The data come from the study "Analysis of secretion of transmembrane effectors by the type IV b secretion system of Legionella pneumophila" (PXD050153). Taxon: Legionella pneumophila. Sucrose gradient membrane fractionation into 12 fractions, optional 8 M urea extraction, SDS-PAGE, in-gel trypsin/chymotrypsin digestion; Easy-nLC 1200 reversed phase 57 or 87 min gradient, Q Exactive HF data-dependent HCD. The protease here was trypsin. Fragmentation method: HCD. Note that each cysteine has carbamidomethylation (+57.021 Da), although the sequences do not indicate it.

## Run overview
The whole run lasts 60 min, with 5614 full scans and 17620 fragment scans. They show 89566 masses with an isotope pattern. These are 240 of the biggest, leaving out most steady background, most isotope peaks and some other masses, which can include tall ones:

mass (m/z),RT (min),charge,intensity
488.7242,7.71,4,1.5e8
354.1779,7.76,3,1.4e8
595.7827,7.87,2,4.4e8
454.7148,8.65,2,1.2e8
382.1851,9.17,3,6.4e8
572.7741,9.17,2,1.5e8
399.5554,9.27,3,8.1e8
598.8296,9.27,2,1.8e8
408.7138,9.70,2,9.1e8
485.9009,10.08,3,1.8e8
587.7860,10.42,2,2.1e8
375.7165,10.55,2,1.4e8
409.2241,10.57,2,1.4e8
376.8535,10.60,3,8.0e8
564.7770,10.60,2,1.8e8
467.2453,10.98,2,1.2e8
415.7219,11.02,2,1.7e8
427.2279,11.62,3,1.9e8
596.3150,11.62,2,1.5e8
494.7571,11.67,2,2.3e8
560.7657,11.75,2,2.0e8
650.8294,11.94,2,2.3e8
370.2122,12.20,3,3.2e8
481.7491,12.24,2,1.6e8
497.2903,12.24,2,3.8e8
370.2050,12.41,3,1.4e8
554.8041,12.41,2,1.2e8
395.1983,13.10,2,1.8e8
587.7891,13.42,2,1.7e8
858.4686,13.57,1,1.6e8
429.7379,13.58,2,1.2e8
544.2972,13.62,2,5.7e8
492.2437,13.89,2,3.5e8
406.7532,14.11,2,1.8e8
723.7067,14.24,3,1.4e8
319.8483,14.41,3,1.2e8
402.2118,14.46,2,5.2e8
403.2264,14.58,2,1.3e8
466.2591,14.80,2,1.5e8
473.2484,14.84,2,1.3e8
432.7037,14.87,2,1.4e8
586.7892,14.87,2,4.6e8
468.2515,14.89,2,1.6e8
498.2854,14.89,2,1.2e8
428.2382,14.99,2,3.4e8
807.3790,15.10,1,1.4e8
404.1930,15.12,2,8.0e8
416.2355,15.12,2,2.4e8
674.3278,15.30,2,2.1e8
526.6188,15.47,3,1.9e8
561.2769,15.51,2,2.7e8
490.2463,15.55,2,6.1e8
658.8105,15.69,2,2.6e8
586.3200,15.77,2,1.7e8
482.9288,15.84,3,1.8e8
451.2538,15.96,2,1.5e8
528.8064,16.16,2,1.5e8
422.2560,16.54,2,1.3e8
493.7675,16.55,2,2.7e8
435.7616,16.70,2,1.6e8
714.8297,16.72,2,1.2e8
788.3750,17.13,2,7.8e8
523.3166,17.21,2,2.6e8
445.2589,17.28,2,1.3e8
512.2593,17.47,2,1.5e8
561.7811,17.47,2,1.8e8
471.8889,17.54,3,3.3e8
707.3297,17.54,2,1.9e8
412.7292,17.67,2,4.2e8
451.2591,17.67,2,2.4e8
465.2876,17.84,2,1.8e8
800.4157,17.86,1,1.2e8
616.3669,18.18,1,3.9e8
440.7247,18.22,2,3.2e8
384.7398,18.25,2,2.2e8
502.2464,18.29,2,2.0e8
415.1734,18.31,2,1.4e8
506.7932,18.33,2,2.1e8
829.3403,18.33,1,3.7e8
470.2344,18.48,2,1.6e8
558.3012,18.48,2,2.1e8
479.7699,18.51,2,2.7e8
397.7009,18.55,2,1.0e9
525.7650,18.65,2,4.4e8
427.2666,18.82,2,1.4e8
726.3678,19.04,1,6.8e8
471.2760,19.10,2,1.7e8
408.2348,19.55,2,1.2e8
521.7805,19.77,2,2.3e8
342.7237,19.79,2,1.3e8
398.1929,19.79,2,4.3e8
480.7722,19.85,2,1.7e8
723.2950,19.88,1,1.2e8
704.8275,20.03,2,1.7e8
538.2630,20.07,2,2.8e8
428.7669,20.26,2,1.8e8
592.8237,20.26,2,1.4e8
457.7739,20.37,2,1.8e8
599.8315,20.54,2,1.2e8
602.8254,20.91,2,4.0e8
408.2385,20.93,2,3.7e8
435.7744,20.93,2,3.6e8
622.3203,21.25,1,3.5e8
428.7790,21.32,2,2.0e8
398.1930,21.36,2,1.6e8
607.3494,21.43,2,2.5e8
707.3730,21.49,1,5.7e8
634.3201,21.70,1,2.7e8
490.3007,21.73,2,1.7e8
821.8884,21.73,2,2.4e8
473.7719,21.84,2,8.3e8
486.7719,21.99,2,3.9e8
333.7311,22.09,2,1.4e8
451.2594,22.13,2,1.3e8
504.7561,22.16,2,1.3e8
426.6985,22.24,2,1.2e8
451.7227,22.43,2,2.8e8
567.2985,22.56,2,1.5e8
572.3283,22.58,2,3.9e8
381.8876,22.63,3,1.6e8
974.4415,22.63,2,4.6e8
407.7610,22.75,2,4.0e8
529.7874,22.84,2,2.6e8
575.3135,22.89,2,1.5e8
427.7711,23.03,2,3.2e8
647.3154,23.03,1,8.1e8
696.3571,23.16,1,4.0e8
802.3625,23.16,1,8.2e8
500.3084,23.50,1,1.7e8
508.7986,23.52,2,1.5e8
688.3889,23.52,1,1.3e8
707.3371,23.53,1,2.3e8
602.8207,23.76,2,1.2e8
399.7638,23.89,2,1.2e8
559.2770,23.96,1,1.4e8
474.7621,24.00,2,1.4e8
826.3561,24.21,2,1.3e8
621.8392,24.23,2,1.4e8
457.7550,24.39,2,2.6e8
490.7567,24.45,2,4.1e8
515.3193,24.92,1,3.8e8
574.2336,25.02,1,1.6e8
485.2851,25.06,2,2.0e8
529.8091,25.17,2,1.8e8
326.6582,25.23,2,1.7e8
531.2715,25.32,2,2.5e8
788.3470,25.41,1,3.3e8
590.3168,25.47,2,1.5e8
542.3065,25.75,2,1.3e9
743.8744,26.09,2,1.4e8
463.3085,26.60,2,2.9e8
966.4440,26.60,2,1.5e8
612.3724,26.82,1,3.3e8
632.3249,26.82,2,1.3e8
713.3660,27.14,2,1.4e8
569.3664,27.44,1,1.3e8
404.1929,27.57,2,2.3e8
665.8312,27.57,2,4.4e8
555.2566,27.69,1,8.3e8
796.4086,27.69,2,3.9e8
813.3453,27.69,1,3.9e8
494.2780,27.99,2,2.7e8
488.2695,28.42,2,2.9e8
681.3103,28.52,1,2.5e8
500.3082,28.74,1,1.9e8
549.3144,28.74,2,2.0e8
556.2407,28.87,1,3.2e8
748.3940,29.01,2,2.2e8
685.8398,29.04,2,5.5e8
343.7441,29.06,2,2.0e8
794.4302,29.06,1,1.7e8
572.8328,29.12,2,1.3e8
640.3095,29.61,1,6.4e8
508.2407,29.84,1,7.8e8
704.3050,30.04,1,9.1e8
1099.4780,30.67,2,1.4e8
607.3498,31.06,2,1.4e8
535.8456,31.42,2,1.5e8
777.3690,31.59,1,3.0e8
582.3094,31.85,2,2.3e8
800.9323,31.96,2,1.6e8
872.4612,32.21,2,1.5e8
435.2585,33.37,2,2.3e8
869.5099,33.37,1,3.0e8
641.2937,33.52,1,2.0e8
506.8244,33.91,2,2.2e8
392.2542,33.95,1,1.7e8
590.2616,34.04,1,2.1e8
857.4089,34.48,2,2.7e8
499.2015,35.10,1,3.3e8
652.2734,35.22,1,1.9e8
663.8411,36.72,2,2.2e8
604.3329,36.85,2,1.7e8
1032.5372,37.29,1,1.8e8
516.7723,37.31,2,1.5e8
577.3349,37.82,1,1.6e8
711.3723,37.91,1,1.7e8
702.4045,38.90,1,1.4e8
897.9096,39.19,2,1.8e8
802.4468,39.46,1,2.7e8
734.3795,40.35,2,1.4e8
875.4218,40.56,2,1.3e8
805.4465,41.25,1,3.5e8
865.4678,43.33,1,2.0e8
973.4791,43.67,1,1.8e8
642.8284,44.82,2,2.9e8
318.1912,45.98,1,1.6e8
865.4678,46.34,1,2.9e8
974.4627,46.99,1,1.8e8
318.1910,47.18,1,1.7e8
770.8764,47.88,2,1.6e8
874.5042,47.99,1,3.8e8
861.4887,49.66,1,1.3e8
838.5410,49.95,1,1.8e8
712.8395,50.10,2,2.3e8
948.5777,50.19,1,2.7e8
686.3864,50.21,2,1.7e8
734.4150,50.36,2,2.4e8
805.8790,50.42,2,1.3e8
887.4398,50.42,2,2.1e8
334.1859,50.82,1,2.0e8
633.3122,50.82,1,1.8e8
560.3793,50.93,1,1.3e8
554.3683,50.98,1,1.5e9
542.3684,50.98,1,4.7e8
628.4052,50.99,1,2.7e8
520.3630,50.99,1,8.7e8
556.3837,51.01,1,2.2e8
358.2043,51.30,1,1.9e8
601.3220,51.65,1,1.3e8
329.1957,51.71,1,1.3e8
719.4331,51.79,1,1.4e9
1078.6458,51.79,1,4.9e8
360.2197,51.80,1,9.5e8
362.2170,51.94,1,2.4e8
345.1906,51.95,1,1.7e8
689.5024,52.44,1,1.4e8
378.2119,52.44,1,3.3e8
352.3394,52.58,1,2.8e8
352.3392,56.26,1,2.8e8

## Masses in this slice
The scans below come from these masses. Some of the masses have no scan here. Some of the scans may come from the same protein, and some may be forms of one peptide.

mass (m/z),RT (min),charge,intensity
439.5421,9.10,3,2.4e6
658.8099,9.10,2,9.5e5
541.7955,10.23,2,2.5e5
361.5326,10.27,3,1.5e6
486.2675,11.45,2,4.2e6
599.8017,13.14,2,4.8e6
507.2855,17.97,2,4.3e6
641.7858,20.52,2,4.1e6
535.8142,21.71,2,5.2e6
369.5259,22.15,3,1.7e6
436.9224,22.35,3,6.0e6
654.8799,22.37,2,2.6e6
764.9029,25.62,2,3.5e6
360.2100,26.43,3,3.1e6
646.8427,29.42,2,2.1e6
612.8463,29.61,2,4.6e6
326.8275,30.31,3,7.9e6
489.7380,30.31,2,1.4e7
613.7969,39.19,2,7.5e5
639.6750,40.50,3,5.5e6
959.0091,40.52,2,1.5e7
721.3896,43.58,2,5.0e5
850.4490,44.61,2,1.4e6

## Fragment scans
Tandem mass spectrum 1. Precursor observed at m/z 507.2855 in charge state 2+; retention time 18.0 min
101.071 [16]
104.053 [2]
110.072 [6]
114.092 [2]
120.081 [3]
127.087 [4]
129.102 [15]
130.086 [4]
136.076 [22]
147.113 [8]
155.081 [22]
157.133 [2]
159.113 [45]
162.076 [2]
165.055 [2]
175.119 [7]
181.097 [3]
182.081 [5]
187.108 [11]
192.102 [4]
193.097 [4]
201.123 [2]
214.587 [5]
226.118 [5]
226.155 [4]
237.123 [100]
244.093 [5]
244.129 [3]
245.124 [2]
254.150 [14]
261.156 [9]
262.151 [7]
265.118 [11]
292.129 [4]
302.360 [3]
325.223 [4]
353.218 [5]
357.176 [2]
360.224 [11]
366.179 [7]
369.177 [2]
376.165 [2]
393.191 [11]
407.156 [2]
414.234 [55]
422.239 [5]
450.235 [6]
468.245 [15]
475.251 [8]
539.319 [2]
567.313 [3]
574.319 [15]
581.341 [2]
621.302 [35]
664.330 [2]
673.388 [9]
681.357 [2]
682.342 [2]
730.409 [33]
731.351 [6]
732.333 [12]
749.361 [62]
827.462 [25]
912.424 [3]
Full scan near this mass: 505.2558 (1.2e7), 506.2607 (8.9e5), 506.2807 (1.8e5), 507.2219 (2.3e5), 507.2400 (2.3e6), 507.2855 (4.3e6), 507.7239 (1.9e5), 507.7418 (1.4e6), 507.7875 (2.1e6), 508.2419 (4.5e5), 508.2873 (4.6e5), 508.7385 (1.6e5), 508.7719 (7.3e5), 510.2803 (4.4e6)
Annotated peaks: 147.113 = y1, 261.156 = y2, 360.224 = y3, 475.251 = y4, 574.319 = y5, 673.388 = y6, 730.409 = y7, 827.462 = y8, 414.234 = y8++, 187.108 = b2, 539.319 = b6, 129.102 = y1-H2O, 130.086 = y1-NH3, 244.129 = y2-NH3, 422.239 = b5-H2O, 159.113 = a2, 254.150 = internal-VPG, 353.218 = internal-VPGV, 468.245 = internal-PGVVD, 567.313 = internal-PGVVDV
Top candidate: SVPGVVDVNK
Reliability: 99%
From: Chemiosmotic efflux system protein A-like protein (lpg1029, Q5ZWQ6)
Apparently also in the isolation window: TYQDIMSR (2+), giving 175.119 = y1, 262.151 = y2, 265.118 = b2, 393.191 = y3, 621.302 = y5, 749.361 = y6, 912.424 = y7

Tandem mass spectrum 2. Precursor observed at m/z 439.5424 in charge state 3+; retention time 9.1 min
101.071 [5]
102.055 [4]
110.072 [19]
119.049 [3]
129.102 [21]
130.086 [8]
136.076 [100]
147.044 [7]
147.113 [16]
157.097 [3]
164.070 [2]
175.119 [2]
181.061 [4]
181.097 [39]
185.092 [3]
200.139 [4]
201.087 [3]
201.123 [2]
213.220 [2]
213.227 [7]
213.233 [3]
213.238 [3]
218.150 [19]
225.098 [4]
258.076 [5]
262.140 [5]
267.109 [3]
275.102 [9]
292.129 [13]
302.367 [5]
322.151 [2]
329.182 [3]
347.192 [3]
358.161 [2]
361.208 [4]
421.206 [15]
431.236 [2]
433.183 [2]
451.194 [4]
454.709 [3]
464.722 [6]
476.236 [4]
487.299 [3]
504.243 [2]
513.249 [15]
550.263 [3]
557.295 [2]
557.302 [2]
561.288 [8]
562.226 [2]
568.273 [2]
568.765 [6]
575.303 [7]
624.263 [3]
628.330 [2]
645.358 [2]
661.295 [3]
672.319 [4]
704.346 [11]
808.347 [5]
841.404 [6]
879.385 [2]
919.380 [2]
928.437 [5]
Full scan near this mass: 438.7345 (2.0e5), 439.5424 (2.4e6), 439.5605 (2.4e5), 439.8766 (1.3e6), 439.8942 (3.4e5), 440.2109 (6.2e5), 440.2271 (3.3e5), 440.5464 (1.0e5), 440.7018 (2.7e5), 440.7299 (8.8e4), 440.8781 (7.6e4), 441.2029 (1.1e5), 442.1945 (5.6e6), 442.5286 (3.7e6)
Annotated peaks: 147.113 = y1, 218.150 = y2, 347.192 = y3, 476.236 = y4, 575.303 = y5, 704.346 = y6, 841.404 = y7, 421.206 = y7++, 928.437 = y8, 464.722 = y8++, 513.249 = y9++, 292.129 = b2, 129.102 = y1-H2O, 130.086 = y1-NH3, 200.139 = y2-H2O, 201.123 = y2-NH3, 329.182 = y3-H2O, 557.295 = y5-H2O, 504.243 = y9-H2O++, 568.273 = y10-H2O++, 568.765 = y10-NH3++, 275.102 = b2-NH3, 157.097 = internal-PS-CO, 185.092 = internal-PS, 201.087 = internal-EA, 225.098 = internal-SH, 267.109 = internal-HE, 322.151 = internal-PSH, 358.161 = internal-EVE, 451.194 = internal-PSHE, 550.263 = internal-PSHEV, 101.071 = imm Q, 102.055 = imm E, 110.072 = imm H, 136.076 = imm Y
Top candidate: YQPSHEVEEAK
Reliability: 99%
From: Pyruvate dehydrogenase E1 component subunit alpha (lpg1558, Q5ZV82)

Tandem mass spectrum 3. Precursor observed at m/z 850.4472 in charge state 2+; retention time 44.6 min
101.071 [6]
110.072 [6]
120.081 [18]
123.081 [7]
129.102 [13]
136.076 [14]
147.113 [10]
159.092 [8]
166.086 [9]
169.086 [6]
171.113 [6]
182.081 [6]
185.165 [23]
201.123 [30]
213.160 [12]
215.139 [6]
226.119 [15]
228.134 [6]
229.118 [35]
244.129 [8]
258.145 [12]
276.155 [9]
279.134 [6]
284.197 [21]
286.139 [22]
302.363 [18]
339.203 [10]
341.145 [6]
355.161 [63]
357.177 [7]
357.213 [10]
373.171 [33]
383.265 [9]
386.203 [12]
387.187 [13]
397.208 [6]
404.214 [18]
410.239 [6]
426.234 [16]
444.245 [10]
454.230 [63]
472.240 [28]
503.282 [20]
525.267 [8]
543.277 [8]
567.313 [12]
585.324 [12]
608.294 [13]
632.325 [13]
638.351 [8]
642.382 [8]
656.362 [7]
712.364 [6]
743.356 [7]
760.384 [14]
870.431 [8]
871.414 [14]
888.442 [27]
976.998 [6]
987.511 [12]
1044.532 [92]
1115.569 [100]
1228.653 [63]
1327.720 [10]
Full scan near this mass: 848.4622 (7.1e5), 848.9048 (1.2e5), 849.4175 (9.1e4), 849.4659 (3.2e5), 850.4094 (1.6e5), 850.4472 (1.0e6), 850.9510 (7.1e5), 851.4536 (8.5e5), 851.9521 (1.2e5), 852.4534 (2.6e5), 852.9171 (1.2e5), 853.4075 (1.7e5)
Annotated peaks: 147.113 = y1, 276.155 = y2, 404.214 = y3, 503.282 = y4, 632.325 = y5, 760.384 = y6, 888.442 = y7, 987.511 = y8, 1044.532 = y9, 1115.569 = y10, 1228.653 = y11, 1327.720 = y12, 229.118 = b2, 286.139 = b3, 373.171 = b4, 472.240 = b5, 585.324 = b6, 656.362 = b7, 129.102 = y1-H2O, 386.203 = y3-H2O, 387.187 = y3-NH3, 743.356 = y6-NH3, 870.431 = y7-H2O, 871.414 = y7-NH3, 355.161 = b4-H2O, 454.230 = b5-H2O, 567.313 = b6-H2O, 638.351 = b7-H2O, 201.123 = a2, 258.145 = a3, 444.245 = a5, 171.113 = internal-LG, 185.165 = internal-VI-CO, 213.160 = internal-VI, 226.119 = internal-GSV-H2O, 228.134 = internal-VQ, 244.129 = internal-GSV, 284.197 = internal-VIA, 357.177 = internal-QEV, 357.213 = internal-LGSV, 101.071 = imm Q
Top candidate: DLGSVIAGVQQEVQEK
Reliability: 99%
From: Chemiosmotic efflux system protein A-like protein (lpg1029, Q5ZWQ6)

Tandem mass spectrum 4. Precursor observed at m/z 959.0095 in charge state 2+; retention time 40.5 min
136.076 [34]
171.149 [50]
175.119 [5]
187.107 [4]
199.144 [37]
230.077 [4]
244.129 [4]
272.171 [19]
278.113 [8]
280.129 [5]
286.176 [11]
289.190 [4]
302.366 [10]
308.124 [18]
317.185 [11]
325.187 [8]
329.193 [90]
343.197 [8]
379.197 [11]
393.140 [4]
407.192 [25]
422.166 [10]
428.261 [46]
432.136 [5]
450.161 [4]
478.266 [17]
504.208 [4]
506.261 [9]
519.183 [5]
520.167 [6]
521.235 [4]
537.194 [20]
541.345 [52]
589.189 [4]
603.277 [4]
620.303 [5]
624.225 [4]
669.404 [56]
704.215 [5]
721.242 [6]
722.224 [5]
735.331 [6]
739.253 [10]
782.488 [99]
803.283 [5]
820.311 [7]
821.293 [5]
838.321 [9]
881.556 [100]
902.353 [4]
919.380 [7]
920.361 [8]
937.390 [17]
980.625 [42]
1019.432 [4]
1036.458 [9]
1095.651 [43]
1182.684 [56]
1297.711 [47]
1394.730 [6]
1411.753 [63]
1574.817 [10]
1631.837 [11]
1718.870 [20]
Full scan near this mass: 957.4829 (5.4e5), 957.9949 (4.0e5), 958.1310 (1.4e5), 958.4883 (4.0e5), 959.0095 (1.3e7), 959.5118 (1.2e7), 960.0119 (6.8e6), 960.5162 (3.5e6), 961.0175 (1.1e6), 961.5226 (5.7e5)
Annotated peaks: 175.119 = y1, 272.171 = y2, 329.193 = y3, 428.261 = y4, 541.345 = y5, 669.404 = y6, 782.488 = y7, 881.556 = y8, 980.625 = y9, 1095.651 = y10, 1182.684 = y11, 1297.711 = y12, 1411.753 = y13, 1574.817 = y14, 1631.837 = y15, 1718.870 = y16, 199.144 = b2, 286.176 = b3, 343.197 = b4, 506.261 = b5, 620.303 = b6, 735.331 = b7, 937.390 = b9, 1036.458 = b10, 1394.730 = y13-NH3, 325.187 = b4-H2O, 603.277 = b6-NH3, 919.380 = b9-H2O, 920.361 = b9-NH3, 1019.432 = b10-NH3, 171.149 = a2, 478.266 = a5, 187.107 = internal-VS, 230.077 = internal-ND, 244.129 = internal-VSG, 278.113 = internal-YN, 308.124 = internal-SGY, 393.140 = internal-YND, 407.192 = internal-VSGY, 422.166 = internal-SGYN, 432.136 = internal-NDSD, 450.161 = internal-GYND, 136.076 = imm Y
Top candidate: VVSGYNDSDVVLQIVGPR
Reliability: 99%
From: Uncharacterized protein (JBJ86_13965, A0A128R001)

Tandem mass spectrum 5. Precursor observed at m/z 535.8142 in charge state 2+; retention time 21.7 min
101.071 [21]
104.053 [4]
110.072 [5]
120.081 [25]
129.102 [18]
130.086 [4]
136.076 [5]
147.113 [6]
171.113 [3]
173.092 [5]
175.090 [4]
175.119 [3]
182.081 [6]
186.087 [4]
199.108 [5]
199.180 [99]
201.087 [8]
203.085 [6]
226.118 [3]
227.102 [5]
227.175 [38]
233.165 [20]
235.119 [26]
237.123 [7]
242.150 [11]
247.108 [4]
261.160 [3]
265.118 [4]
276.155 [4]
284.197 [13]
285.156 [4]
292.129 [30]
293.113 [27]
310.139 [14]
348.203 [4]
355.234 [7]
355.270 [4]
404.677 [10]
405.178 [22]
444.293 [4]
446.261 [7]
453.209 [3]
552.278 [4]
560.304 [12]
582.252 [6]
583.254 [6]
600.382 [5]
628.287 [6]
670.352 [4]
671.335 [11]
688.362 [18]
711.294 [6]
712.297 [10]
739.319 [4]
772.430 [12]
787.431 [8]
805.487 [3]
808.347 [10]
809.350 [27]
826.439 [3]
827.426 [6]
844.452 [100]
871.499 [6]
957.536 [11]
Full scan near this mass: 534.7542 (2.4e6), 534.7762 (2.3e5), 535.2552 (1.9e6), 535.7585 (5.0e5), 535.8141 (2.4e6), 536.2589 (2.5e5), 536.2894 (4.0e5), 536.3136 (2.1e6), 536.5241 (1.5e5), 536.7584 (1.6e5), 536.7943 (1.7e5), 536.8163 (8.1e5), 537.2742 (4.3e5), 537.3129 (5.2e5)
Annotated peaks: 147.113 = y1, 276.155 = y2, 446.261 = y4, 560.304 = y5, 688.362 = y6, 787.431 = y7, 844.452 = y8, 957.536 = y9, 227.175 = b2, 284.197 = b3, 129.102 = y1-H2O, 130.086 = y1-NH3, 670.352 = y6-H2O, 671.335 = y6-NH3, 826.439 = y8-H2O, 827.426 = y8-NH3, 199.180 = a2, 171.113 = internal-LG, 285.156 = internal-GVQ, 101.071 = imm Q
Top candidate: LLGVQNGIEK
Reliability: 99%
From: ABC transporter permease (JBJ86_03380, A0AAN5PFD0)

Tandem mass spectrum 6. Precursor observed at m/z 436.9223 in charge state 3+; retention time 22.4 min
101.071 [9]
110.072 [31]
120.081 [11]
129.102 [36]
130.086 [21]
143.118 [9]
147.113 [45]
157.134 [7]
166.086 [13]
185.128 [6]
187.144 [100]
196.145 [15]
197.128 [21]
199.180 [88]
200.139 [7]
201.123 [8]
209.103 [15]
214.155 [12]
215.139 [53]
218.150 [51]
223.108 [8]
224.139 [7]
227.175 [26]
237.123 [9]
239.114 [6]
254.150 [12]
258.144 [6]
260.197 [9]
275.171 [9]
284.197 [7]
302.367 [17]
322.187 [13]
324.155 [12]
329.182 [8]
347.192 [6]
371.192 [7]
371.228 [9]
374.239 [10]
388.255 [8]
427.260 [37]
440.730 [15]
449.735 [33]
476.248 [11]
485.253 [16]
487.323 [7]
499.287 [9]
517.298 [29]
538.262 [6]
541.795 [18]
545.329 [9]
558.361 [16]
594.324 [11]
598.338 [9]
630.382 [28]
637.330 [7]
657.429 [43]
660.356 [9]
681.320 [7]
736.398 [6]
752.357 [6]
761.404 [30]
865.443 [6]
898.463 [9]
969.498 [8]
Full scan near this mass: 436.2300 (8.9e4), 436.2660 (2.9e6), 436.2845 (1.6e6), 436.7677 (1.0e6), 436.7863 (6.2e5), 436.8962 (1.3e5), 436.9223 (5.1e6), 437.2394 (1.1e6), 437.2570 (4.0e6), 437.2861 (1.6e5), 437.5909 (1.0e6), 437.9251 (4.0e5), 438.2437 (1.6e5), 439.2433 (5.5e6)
Annotated peaks: 147.113 = y1, 218.150 = y2, 347.192 = y3, 545.329 = y5, 660.356 = y6, 761.404 = y7, 898.463 = y8, 449.735 = y8++, 969.498 = y9, 485.253 = y9++, 541.795 = y10++, 598.338 = y11++, 227.175 = b2, 129.102 = y1-H2O, 130.086 = y1-NH3, 200.139 = y2-H2O, 201.123 = y2-NH3, 329.182 = y3-H2O, 440.730 = y8-H2O++, 476.248 = y9-H2O++, 199.180 = a2, 322.187 = internal-LAH, 110.072 = imm H
Top candidate: LLLAHTDVVEAK
Reliability: 99%
From: M20/M25/M40 family metallo-hydrolase (JBK99_12255, A0AAN5Q2Y2)

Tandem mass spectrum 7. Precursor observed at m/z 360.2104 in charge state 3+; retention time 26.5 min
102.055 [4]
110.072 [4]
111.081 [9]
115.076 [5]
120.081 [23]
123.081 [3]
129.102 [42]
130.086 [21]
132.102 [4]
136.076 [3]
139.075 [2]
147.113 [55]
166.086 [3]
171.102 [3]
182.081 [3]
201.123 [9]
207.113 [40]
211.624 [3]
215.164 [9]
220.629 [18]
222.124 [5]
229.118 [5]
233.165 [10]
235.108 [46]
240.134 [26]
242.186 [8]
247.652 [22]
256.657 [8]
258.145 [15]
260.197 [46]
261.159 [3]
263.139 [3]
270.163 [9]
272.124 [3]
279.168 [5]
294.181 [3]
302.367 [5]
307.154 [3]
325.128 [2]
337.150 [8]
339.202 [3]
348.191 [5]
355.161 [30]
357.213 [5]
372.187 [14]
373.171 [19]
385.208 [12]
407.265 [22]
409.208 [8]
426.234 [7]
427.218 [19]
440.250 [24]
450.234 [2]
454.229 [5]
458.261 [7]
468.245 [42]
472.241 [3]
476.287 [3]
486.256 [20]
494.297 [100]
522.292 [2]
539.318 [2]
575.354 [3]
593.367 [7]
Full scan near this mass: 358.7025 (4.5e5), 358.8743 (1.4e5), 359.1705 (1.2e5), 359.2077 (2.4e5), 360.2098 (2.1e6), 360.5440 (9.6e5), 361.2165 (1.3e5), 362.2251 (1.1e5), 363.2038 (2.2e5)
Annotated peaks: 147.113 = y1, 260.197 = y2, 407.265 = y3, 494.297 = y4, 247.652 = y4++, 593.367 = y5, 258.145 = b2, 373.171 = b3, 486.256 = b4, 129.102 = y1-H2O, 130.086 = y1-NH3, 242.186 = y2-H2O, 476.287 = y4-H2O, 575.354 = y5-H2O, 240.134 = b2-H2O, 355.161 = b3-H2O, 468.245 = b4-H2O, 102.055 = a1, 458.261 = a4, 201.123 = internal-DI-CO, 207.113 = internal-SF-CO, 229.118 = internal-DI, 233.165 = internal-FI-CO, 235.108 = internal-SF, 261.159 = internal-FI, 348.191 = internal-SFI, 357.213 = internal-KDI, 120.081 = imm F
Top candidate: EKDIVSFIK
Reliability: 99%
From: ABC transporter permease (JBJ86_03380, A0AAN5PFD0)

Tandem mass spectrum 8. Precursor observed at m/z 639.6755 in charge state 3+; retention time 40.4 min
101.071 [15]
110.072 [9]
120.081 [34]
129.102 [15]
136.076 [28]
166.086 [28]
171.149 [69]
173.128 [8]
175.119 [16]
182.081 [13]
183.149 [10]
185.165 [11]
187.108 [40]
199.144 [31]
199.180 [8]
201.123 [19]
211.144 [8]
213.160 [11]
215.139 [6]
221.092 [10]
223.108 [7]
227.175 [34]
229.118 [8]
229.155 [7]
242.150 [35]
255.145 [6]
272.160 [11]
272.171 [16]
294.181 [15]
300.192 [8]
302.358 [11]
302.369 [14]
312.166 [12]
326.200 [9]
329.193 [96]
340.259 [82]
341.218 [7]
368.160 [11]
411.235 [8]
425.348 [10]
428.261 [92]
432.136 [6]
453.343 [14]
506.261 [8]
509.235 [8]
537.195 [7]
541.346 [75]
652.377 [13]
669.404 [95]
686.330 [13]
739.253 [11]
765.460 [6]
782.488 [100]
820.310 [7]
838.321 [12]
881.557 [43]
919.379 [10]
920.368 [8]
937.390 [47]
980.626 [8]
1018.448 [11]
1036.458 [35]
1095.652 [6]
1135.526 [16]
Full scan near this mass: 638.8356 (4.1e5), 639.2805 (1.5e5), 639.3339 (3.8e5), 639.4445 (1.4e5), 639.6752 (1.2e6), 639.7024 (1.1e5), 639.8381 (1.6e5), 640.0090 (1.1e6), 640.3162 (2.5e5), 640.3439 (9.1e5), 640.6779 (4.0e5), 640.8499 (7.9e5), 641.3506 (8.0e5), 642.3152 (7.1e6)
Same neutral mass as scan 4, in a different charge state and at about the same time. The peaks in common include that scan's y3, y4, y5, y6, y7, y8, y9 and y10.
Annotated peaks: 175.119 = y1, 272.171 = y2, 329.193 = y3, 428.261 = y4, 541.346 = y5, 669.404 = y6, 782.488 = y7, 881.557 = y8, 980.626 = y9, 1095.652 = y10, 199.144 = b2, 506.261 = b5, 937.390 = b9, 1036.458 = b10, 1135.526 = b11, 255.145 = y2-NH3, 312.166 = y3-NH3, 411.235 = y4-NH3, 652.377 = y6-NH3, 765.460 = y7-NH3, 919.379 = b9-H2O, 920.368 = b9-NH3, 1018.448 = b10-H2O, 171.149 = a2, 185.165 = internal-VL-CO, 187.108 = internal-VS, 213.160 = internal-VL, 221.092 = internal-GY, 242.150 = internal-LQ, 341.218 = internal-VLQ, 432.136 = internal-NDSD, 101.071 = imm Q, 136.076 = imm Y
Top candidate: VVSGYNDSDVVLQIVGPR
Reliability: 99%
From: Uncharacterized protein (JBJ86_13965, A0A128R001)

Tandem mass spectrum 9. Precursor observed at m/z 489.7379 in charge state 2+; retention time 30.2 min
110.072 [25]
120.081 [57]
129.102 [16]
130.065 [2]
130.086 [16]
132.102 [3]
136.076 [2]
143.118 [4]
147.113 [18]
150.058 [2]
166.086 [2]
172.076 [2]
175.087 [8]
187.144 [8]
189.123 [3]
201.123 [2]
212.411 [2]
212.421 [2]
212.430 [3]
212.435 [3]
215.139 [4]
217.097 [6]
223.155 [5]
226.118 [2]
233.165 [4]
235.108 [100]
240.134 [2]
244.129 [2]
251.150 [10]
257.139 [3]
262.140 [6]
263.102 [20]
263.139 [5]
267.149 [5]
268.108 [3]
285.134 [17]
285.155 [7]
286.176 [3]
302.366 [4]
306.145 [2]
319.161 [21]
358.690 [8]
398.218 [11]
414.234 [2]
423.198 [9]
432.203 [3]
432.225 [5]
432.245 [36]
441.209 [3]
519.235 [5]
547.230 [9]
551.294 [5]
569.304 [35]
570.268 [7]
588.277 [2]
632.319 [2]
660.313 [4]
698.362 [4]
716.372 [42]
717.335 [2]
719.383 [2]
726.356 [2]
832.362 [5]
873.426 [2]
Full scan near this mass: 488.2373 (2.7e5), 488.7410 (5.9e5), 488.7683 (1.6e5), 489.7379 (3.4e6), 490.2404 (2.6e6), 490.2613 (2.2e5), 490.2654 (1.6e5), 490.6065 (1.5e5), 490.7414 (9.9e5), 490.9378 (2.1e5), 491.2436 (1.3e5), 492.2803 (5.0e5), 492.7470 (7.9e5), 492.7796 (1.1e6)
Annotated peaks: 147.113 = y1, 262.140 = y2, 319.161 = y3, 432.245 = y4, 569.304 = y5, 285.155 = y5++, 716.372 = y6, 358.690 = y6++, 432.225 = y7++, 263.102 = b2, 547.230 = b4, 660.313 = b5, 717.335 = b6, 832.362 = b7, 129.102 = y1-H2O, 130.086 = y1-NH3, 244.129 = y2-H2O, 414.234 = y4-H2O, 551.294 = y5-H2O, 698.362 = y6-H2O, 235.108 = a2, 519.235 = a4, 632.319 = a5, 223.155 = internal-HL-CO, 251.150 = internal-HL, 257.139 = internal-FH-CO, 285.134 = internal-FH, 398.218 = internal-FHL, 423.198 = internal-HLGD, 432.203 = internal-FFH, 110.072 = imm H, 120.081 = imm F
Top candidate: DFFHLGDK
Reliability: 99%
From: Uncharacterized protein (JBJ86_13965, A0A128R001)

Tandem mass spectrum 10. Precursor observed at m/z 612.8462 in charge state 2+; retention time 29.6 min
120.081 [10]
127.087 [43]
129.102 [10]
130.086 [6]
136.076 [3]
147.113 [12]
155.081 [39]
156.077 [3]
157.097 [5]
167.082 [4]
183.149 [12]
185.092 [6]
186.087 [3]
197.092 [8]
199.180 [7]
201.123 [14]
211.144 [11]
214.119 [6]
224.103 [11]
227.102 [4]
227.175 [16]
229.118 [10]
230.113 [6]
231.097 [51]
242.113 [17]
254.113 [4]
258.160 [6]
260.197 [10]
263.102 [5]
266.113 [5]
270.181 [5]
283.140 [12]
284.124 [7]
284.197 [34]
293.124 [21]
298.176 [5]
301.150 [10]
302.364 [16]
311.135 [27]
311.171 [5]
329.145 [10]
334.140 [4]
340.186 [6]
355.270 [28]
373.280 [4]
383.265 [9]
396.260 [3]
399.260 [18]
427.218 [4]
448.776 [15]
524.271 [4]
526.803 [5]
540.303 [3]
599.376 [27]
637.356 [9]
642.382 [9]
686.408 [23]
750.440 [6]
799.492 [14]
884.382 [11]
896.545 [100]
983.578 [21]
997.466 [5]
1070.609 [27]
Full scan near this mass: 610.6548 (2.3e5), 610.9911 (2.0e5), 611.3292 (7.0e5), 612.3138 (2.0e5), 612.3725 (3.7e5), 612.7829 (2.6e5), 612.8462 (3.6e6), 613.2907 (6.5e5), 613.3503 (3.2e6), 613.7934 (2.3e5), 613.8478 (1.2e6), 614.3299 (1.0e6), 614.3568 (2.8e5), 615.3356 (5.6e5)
Annotated peaks: 147.113 = y1, 260.197 = y2, 373.280 = y3, 599.376 = y5, 686.408 = y6, 799.492 = y7, 896.545 = y8, 448.776 = y8++, 983.578 = y9, 1070.609 = y10, 155.081 = b2, 242.113 = b3, 329.145 = b4, 129.102 = y1-H2O, 130.086 = y1-NH3, 355.270 = y3-H2O, 526.803 = y10-H2O++, 224.103 = b3-H2O, 311.135 = b4-H2O, 127.087 = a2, 214.119 = a3, 301.150 = a4, 157.097 = internal-PS-CO, 167.082 = internal-PS-H2O, 183.149 = internal-PL-CO, 185.092 = internal-PS, 199.180 = internal-IL-CO, 201.123 = internal-LS, 211.144 = internal-PL, 227.102 = internal-PE, 227.175 = internal-IL, 298.176 = internal-SPL, 340.186 = internal-PEI, 427.218 = internal-LSPE, 524.271 = internal-PLSPE, 637.356 = internal-PLSPEI
Top candidate: GPSSPLSPEILK
Reliability: 99%
From: M20/M25/M40 family metallo-hydrolase (JBK99_12255, A0AAN5Q2Y2)

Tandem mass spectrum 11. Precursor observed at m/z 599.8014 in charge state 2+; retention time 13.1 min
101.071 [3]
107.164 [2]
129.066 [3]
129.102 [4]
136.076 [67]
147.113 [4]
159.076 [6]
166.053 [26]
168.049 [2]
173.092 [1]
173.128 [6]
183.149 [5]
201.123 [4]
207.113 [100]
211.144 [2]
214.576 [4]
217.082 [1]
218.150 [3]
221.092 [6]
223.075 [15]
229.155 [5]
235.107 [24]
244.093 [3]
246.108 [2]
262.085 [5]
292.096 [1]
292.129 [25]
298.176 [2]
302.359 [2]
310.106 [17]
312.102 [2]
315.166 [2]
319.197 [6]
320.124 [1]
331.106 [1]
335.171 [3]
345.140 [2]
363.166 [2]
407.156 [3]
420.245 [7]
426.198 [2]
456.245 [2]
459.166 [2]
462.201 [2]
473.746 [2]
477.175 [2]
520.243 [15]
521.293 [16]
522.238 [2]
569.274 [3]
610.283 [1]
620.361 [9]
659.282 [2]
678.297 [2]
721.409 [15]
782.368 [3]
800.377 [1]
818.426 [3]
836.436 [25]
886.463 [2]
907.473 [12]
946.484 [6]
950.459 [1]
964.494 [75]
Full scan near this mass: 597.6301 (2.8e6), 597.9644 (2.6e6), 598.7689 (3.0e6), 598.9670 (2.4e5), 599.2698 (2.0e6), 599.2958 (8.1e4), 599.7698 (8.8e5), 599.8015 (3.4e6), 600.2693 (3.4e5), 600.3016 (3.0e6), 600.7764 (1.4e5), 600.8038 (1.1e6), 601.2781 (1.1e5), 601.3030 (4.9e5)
Annotated peaks: 147.113 = y1, 218.150 = y2, 319.197 = y3, 420.245 = y4, 521.293 = y5, 620.361 = y6, 721.409 = y7, 836.436 = y8, 907.473 = y9, 964.494 = y10, 235.107 = b2, 292.129 = b3, 363.166 = b4, 129.102 = y1-H2O, 201.123 = y2-NH3, 818.426 = y8-H2O, 946.484 = y10-H2O, 473.746 = y10-H2O++, 207.113 = a2, 335.171 = a4, 101.071 = internal-GA-CO, 129.066 = internal-GA, 173.092 = internal-TA, 217.082 = internal-DT, 221.092 = internal-YG, 244.093 = internal-GAD, 345.140 = internal-GADT, 407.156 = internal-YGAD, 136.076 = imm Y
Top candidate: AYGADTVTTTAK
Reliability: 99%
From: Chemiosmotic efflux system protein A-like protein (lpg1029, Q5ZWQ6)

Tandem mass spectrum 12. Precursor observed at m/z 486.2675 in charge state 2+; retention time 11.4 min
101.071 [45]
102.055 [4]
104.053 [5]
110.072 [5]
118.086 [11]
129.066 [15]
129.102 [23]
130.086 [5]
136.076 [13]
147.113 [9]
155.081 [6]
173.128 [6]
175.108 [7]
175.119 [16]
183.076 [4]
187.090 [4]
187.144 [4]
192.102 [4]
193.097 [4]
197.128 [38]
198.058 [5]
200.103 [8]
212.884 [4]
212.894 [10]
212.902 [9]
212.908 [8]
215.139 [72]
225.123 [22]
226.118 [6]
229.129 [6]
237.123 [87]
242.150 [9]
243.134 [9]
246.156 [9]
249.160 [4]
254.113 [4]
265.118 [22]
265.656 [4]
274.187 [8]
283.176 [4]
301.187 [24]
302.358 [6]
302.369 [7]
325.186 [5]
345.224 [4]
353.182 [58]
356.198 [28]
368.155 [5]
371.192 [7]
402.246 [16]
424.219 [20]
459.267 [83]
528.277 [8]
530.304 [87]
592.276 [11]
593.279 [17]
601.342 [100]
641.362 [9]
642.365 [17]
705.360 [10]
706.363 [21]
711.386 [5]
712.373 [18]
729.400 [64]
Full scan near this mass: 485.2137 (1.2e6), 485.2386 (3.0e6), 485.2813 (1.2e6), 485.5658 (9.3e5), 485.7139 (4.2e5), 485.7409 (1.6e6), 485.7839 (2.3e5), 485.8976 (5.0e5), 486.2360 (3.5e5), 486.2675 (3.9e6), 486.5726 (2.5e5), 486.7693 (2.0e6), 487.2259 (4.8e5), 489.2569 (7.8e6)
Annotated peaks: 175.119 = y1, 246.156 = y2, 345.224 = y3, 402.246 = y4, 459.267 = y5, 530.304 = y6, 265.656 = y6++, 601.342 = y7, 729.400 = y8, 243.134 = b2, 371.192 = b3, 229.129 = y2-NH3, 712.373 = y8-NH3, 225.123 = b2-H2O, 353.182 = b3-H2O, 424.219 = b4-H2O, 102.055 = a1, 215.139 = a2, 129.066 = internal-AG, 200.103 = internal-QA, 242.150 = internal-IQ, 101.071 = imm Q
Top candidate: EIQAAGGVAR
Reliability: 99%
From: phosphomannomutase (manB, A0A378KB27)

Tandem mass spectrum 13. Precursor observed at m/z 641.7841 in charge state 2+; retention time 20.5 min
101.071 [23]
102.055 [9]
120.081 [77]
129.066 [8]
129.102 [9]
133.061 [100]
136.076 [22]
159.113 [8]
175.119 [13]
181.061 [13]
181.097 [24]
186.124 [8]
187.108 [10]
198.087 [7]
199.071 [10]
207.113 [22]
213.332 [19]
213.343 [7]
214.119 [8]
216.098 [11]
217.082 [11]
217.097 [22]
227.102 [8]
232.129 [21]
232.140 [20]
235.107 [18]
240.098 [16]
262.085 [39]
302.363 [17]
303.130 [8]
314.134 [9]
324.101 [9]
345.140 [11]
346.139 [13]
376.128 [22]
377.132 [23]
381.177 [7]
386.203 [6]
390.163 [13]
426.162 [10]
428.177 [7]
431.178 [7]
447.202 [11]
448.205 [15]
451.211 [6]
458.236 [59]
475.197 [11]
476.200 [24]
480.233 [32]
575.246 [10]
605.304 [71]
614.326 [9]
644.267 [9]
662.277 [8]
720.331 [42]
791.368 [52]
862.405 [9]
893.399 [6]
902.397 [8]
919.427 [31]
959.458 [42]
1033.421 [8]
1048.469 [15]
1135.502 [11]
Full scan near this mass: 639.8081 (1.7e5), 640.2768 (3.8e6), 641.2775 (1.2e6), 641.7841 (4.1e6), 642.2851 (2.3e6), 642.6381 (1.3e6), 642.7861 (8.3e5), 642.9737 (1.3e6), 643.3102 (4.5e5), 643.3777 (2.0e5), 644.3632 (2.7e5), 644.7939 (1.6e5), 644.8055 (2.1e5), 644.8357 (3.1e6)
Annotated peaks: 175.119 = y1, 232.140 = y2, 458.236 = y4, 605.304 = y5, 720.331 = y6, 791.368 = y7, 919.427 = y8, 1048.469 = y9, 1135.502 = y10, 235.107 = b2, 902.397 = y8-NH3, 451.211 = y8-H2O++, 217.097 = b2-H2O, 346.139 = b3-H2O, 1033.421 = b9-H2O, 207.113 = a2, 199.071 = internal-SE-H2O, 217.082 = internal-SE, 227.102 = internal-PE, 345.140 = internal-SEQ, 101.071 = imm Q, 102.055 = imm E, 120.081 = imm F
Top candidate: FSEQADFPEGR
Reliability: 90%
From: phosphomannomutase (manB, A0A378KB27)

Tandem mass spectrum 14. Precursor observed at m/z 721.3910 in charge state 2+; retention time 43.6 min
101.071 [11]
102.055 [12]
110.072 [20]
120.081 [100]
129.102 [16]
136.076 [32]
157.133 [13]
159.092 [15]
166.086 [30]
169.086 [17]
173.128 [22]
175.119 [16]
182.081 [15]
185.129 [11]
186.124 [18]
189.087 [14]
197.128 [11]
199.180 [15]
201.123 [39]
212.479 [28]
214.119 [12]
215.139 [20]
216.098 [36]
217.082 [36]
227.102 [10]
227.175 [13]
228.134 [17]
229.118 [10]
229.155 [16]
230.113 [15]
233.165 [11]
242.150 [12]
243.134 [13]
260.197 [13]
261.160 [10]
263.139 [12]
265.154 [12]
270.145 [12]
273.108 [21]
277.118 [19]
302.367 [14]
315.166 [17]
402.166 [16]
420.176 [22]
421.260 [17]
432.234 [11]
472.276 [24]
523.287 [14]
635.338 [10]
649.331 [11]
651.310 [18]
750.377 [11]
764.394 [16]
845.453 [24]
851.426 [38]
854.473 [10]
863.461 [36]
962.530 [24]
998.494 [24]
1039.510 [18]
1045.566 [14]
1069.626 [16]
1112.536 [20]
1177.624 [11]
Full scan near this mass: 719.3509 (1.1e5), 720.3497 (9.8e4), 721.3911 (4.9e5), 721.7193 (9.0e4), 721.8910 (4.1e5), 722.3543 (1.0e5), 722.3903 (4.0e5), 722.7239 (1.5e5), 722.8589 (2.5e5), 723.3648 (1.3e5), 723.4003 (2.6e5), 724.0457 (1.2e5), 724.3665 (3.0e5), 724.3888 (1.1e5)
Annotated peaks: 166.086 = y1, 265.154 = y2, 201.123 = b2, 649.331 = b6, 750.377 = b7, 863.461 = b8, 432.234 = b8++, 962.530 = b9, 1177.624 = b11, 845.453 = b8-H2O, 1045.566 = b10-H2O, 523.287 = b10-H2O++, 173.128 = a2, 315.166 = internal-VTN, 110.072 = imm H, 120.081 = imm F
Top candidate: SLPHDVTLVTNVF
Reliability: 99%
From: Chemiosmotic efflux system protein A-like protein (lpg1029, Q5ZWQ6)

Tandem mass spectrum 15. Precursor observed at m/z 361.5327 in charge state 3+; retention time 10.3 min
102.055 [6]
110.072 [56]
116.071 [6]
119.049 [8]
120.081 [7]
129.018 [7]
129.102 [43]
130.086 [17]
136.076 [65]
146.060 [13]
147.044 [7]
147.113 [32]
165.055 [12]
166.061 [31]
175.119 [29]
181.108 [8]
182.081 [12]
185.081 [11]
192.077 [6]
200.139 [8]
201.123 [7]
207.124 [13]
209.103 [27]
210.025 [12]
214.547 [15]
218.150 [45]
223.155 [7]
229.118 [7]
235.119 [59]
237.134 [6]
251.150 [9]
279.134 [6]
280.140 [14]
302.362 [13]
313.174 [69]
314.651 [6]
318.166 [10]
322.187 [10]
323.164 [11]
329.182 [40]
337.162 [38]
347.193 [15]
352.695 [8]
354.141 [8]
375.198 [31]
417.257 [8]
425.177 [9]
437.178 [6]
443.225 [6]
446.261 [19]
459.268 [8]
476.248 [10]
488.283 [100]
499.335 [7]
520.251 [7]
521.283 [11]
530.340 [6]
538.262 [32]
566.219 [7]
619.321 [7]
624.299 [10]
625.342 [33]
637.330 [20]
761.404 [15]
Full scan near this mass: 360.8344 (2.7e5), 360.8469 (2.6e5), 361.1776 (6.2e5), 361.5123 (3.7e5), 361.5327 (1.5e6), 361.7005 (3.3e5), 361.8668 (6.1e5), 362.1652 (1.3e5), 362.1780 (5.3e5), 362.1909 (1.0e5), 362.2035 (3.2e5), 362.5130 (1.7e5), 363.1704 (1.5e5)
Against scan 6, the neutral mass is about 226.17 Da lighter. Recurring here: scan 6's y1, y2, y3 and y7.
Annotated peaks: 147.113 = y1, 218.150 = y2, 347.193 = y3, 446.261 = y4, 761.404 = y7, 322.187 = b3, 538.262 = b5, 637.330 = b6, 129.102 = y1-H2O, 130.086 = y1-NH3, 200.139 = y2-H2O, 201.123 = y2-NH3, 329.182 = y3-H2O, 476.248 = y9-H2O++, 520.251 = b5-H2O, 619.321 = b6-H2O, 354.141 = internal-HTD, 425.177 = internal-AHTD, 102.055 = imm E, 110.072 = imm H
Top candidate: LAHTDVVEAK
Reliability: 99%
From: M20/M25/M40 family metallo-hydrolase (JBK99_12255, A0AAN5Q2Y2)

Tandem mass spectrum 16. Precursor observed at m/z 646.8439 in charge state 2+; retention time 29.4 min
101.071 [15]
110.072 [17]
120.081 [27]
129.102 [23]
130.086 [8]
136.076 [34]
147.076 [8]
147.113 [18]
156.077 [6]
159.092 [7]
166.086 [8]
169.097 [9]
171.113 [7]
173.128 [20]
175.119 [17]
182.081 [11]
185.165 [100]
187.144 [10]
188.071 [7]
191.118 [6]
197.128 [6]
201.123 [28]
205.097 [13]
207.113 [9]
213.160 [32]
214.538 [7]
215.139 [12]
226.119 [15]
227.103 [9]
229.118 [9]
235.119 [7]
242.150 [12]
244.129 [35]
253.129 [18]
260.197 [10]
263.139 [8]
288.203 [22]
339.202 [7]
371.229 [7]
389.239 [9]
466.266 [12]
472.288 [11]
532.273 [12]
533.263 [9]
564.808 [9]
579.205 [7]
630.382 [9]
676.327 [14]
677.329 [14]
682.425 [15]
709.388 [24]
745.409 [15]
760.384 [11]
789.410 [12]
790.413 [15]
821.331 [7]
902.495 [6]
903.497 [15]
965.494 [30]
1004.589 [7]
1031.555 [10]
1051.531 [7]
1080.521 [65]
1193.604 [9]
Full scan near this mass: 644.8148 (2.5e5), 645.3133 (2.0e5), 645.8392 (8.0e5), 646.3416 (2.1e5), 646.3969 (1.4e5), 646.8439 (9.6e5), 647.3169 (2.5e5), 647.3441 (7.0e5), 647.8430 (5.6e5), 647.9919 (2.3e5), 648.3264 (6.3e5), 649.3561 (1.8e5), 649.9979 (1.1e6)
Annotated peaks: 147.113 = y1, 260.197 = y2, 389.239 = y3, 630.382 = y5, 745.409 = y6, 965.494 = y8, 1080.521 = y9, 1193.604 = y10, 213.160 = b2, 129.102 = y1-H2O, 130.086 = y1-NH3, 371.229 = y3-H2O, 185.165 = a2, 101.071 = imm Q, 136.076 = imm Y
Top candidate: VLDGYDQIEIK
Reliability: 99%
From: Dot/Icm T4SS effector Lem20 (lem20, A0AAN5PHN7)

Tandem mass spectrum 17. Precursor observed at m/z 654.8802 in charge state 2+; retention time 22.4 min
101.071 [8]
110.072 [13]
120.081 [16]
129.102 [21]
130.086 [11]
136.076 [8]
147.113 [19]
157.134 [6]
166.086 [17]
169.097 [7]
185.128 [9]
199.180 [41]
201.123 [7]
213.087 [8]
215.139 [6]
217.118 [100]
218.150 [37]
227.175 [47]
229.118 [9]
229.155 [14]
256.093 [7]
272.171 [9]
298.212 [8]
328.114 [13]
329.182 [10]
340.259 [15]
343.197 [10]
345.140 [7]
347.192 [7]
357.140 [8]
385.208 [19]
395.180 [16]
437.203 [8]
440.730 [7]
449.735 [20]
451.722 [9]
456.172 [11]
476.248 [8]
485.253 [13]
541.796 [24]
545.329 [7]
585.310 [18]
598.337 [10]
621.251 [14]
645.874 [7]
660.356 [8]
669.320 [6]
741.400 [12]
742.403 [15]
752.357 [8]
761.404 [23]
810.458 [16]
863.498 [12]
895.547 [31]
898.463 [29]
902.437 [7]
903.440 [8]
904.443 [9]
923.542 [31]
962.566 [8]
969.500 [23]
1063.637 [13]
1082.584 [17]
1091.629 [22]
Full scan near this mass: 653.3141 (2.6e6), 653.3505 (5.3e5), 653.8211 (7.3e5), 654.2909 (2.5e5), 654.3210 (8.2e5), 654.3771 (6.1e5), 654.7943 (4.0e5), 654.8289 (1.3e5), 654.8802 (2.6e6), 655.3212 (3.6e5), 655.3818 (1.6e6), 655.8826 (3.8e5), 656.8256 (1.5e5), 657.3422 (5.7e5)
Same neutral mass as scan 6, at another charge and at about the same time. Recurring here: scan 6's y6, y7, y8, y8++, y9, y9++, y10++ and y11++.
Annotated peaks: 147.113 = y1, 218.150 = y2, 347.192 = y3, 545.329 = y5, 660.356 = y6, 761.404 = y7, 898.463 = y8, 449.735 = y8++, 969.500 = y9, 485.253 = y9++, 1082.584 = y10, 541.796 = y10++, 598.337 = y11++, 227.175 = b2, 340.259 = b3, 863.498 = b8, 962.566 = b9, 129.102 = y1-H2O, 130.086 = y1-NH3, 201.123 = y2-NH3, 329.182 = y3-H2O, 440.730 = y8-H2O++, 476.248 = y9-H2O++, 199.180 = a2, 645.874 = parent-H2O++, 157.134 = internal-LA-CO, 185.128 = internal-LA, 229.118 = internal-VE, 298.212 = internal-LLA, 110.072 = imm H
Top candidate: LLLAHTDVVEAK
Reliability: 99%
From: M20/M25/M40 family metallo-hydrolase (JBK99_12255, A0AAN5Q2Y2)

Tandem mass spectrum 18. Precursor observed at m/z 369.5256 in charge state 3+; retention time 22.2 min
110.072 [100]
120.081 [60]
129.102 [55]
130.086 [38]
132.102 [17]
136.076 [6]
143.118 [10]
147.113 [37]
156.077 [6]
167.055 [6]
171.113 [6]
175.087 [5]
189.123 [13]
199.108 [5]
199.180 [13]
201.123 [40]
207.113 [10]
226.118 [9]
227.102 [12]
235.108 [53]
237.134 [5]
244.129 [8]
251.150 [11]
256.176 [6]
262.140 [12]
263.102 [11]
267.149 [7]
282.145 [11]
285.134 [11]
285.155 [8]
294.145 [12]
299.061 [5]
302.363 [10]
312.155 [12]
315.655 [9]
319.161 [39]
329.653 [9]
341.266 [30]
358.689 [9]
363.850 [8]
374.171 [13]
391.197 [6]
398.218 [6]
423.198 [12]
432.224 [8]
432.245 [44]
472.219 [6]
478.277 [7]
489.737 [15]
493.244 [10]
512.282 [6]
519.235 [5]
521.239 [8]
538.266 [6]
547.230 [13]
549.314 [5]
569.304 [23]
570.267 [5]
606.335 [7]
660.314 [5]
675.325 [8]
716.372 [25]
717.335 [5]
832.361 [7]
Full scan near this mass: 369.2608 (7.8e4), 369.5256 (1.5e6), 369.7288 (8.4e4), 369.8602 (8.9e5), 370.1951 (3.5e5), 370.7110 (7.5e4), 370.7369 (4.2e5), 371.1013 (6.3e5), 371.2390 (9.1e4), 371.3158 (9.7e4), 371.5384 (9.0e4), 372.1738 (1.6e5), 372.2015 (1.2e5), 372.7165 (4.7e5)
Compared with scan 9, the neutral mass is about 128.09 Da heavier. The peaks in common include that scan's y2, y3, y4, y5, y5++, y6, y6++ and y7++. Moved by the same mass: that scan's b2 to 391.197 (b3 here), b4 to 675.325 (b5 here).
Annotated peaks: 147.113 = y1, 262.140 = y2, 319.161 = y3, 432.245 = y4, 569.304 = y5, 285.155 = y5++, 716.372 = y6, 358.689 = y6++, 432.224 = y7++, 489.737 = y8++, 244.129 = b2, 391.197 = b3, 538.266 = b4, 675.325 = b5, 129.102 = y1-H2O, 130.086 = y1-NH3, 226.118 = b2-H2O, 227.102 = b2-NH3, 374.171 = b3-NH3, 521.239 = b4-NH3, 329.653 = b5-NH3++, 472.219 = b8-NH3++, 363.850 = parent-NH3+++, 143.118 = internal-LG-CO, 171.113 = internal-LG, 235.108 = internal-DF-CO, 251.150 = internal-HL, 263.102 = internal-DF, 285.134 = internal-FH, 398.218 = internal-FHL, 423.198 = internal-HLGD, 547.230 = internal-DFFH, 110.072 = imm H, 120.081 = imm F
Top candidate: KDFFHLGDK
Reliability: 99%
From: Uncharacterized protein (JBJ86_13965, A0A128R001)

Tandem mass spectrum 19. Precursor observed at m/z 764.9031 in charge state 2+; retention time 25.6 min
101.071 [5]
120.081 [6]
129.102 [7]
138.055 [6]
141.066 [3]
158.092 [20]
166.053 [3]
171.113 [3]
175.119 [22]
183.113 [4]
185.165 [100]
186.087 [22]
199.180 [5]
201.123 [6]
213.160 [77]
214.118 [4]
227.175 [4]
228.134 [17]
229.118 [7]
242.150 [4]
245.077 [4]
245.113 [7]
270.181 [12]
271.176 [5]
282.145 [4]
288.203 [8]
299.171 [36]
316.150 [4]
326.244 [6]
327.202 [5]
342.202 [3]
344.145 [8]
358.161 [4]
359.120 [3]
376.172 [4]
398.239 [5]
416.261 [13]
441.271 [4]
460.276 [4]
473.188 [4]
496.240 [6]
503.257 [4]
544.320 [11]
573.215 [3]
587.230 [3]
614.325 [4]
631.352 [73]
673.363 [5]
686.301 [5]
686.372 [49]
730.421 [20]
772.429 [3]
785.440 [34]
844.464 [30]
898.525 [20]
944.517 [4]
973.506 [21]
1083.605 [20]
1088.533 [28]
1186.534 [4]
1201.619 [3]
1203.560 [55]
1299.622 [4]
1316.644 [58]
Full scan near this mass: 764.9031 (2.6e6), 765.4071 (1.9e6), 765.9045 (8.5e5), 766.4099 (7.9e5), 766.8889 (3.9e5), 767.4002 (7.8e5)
Annotated peaks: 175.119 = y1, 288.203 = y2, 416.261 = y3, 544.320 = y4, 631.352 = y5, 730.421 = y6, 844.464 = y7, 973.506 = y8, 1088.533 = y9, 1203.560 = y10, 1316.644 = y11, 213.160 = b2, 326.244 = b3, 441.271 = b4, 158.092 = y1-NH3, 271.176 = y2-NH3, 614.325 = y5-NH3, 1186.534 = y10-NH3, 1299.622 = y11-NH3, 185.165 = a2, 199.180 = internal-IL-CO, 201.123 = internal-LD-CO, 214.118 = internal-NV, 227.175 = internal-IL, 229.118 = internal-LD, 242.150 = internal-QI, 245.077 = internal-DE, 342.202 = internal-ILD, 344.145 = internal-LDD, 359.120 = internal-DEN, 473.188 = internal-LDDE, 101.071 = imm Q
Top candidate: VILDDENVSQQIR
Reliability: 99%
From: Cytidylate kinase (cmk, A0AAN5PH78)

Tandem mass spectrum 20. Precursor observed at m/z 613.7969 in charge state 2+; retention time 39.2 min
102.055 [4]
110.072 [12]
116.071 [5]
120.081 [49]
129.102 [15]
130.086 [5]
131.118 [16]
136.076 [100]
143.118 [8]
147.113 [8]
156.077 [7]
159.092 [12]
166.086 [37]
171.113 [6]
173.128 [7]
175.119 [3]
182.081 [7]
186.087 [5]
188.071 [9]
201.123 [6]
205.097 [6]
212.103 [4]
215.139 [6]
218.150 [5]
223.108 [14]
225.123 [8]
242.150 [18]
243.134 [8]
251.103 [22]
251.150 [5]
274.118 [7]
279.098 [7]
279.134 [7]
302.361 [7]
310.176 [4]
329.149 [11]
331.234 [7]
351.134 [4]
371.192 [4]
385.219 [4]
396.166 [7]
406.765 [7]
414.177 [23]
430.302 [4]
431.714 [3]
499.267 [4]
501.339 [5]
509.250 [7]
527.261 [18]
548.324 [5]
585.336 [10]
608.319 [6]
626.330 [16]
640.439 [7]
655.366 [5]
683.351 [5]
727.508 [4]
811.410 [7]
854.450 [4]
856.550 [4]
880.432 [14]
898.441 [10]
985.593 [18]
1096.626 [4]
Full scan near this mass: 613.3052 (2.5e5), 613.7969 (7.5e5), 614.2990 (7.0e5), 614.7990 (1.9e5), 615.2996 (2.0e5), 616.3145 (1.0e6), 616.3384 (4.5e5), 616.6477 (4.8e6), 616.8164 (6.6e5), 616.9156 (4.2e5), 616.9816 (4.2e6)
Annotated peaks: 166.086 = y1, 329.149 = y2, 414.177 = b3, 527.261 = b4, 626.330 = b5, 683.351 = b6, 811.410 = b7, 898.441 = b8, 396.166 = b3-H2O, 509.250 = b4-H2O, 608.319 = b5-H2O, 880.432 = b8-H2O, 102.055 = a1, 499.267 = a4, 186.087 = internal-GQ, 223.108 = internal-SY-CO, 251.103 = internal-SY, 251.150 = internal-HL, 110.072 = imm H, 120.081 = imm F, 136.076 = imm Y
Top candidate: EFHLVGQSYF
Reliability: 99%
From: ABC transporter permease (JBJ86_03380, A0AAN5PFD0)

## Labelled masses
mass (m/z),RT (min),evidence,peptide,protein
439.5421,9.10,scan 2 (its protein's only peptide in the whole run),YQPSHEVEEAK,Pyruvate dehydrogenase E1 component subunit alpha (Q5ZV82) (rests on one peptide)
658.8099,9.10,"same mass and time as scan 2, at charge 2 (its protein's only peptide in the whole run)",YQPSHEVEEAK,Pyruvate dehydrogenase E1 component subunit alpha (Q5ZV82) (rests on one peptide)
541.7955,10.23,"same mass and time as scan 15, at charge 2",LAHTDVVEAK,M20/M25/M40 family metallo-hydrolase (A0AAN5Q2Y2)
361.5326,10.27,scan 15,LAHTDVVEAK,M20/M25/M40 family metallo-hydrolase (A0AAN5Q2Y2)
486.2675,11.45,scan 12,EIQAAGGVAR,manB
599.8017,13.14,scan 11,AYGADTVTTTAK,Chemiosmotic efflux system protein A-like protein (Q5ZWQ6)
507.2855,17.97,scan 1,SVPGVVDVNK,Chemiosmotic efflux system protein A-like protein (Q5ZWQ6)
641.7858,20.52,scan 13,FSEQADFPEGR,manB
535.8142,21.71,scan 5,LLGVQNGIEK,ABC transporter permease (A0AAN5PFD0)
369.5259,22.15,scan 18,KDFFHLGDK,Uncharacterized protein (A0A128R001)
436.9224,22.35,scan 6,LLLAHTDVVEAK,M20/M25/M40 family metallo-hydrolase (A0AAN5Q2Y2)
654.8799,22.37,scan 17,LLLAHTDVVEAK,M20/M25/M40 family metallo-hydrolase (A0AAN5Q2Y2)
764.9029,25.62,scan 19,VILDDENVSQQIR,cmk
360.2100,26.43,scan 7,EKDIVSFIK,ABC transporter permease (A0AAN5PFD0)
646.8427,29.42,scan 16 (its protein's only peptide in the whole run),VLDGYDQIEIK,lem20 (rests on one peptide)
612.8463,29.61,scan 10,GPSSPLSPEILK,M20/M25/M40 family metallo-hydrolase (A0AAN5Q2Y2)
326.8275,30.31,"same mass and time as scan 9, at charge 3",DFFHLGDK,Uncharacterized protein (A0A128R001)
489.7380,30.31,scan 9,DFFHLGDK,Uncharacterized protein (A0A128R001)
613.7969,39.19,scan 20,EFHLVGQSYF,ABC transporter permease (A0AAN5PFD0)
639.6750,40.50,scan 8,VVSGYNDSDVVLQIVGPR,Uncharacterized protein (A0A128R001)
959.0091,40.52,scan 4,VVSGYNDSDVVLQIVGPR,Uncharacterized protein (A0A128R001)
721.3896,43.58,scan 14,SLPHDVTLVTNVF,Chemiosmotic efflux system protein A-like protein (Q5ZWQ6)
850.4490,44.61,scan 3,DLGSVIAGVQQEVQEK,Chemiosmotic efflux system protein A-like protein (Q5ZWQ6)

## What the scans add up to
- Scans 1, 3, 11 and 14: 4 peptides of Chemiosmotic efflux system protein A-like protein (lpg1029, Q5ZWQ6). These scans cover residues 289-300, 311-323, 726-735 and 857-872 of its 1071 residues.
- Scans 4, 8, 9 and 18: 3 peptides of Uncharacterized protein (JBJ86_13965, A0A128R001). These scans cover residues 27-35 and 42-59 of its 128 residues.
- Scans 5, 7 and 20: 3 peptides of ABC transporter permease (JBJ86_03380, A0AAN5PFD0). These scans cover residues 220-238 and 259-268 of its 312 residues.
- Scans 6, 10, 15 and 17: 3 peptides of M20/M25/M40 family metallo-hydrolase (JBK99_12255, A0AAN5Q2Y2). These scans cover residues 108-119 and 382-393 of its 475 residues.
- Scans 12 and 13: 2 peptides of phosphomannomutase (manB, A0A378KB27). These scans cover residues 292-301 and 391-401 of its 462 residues.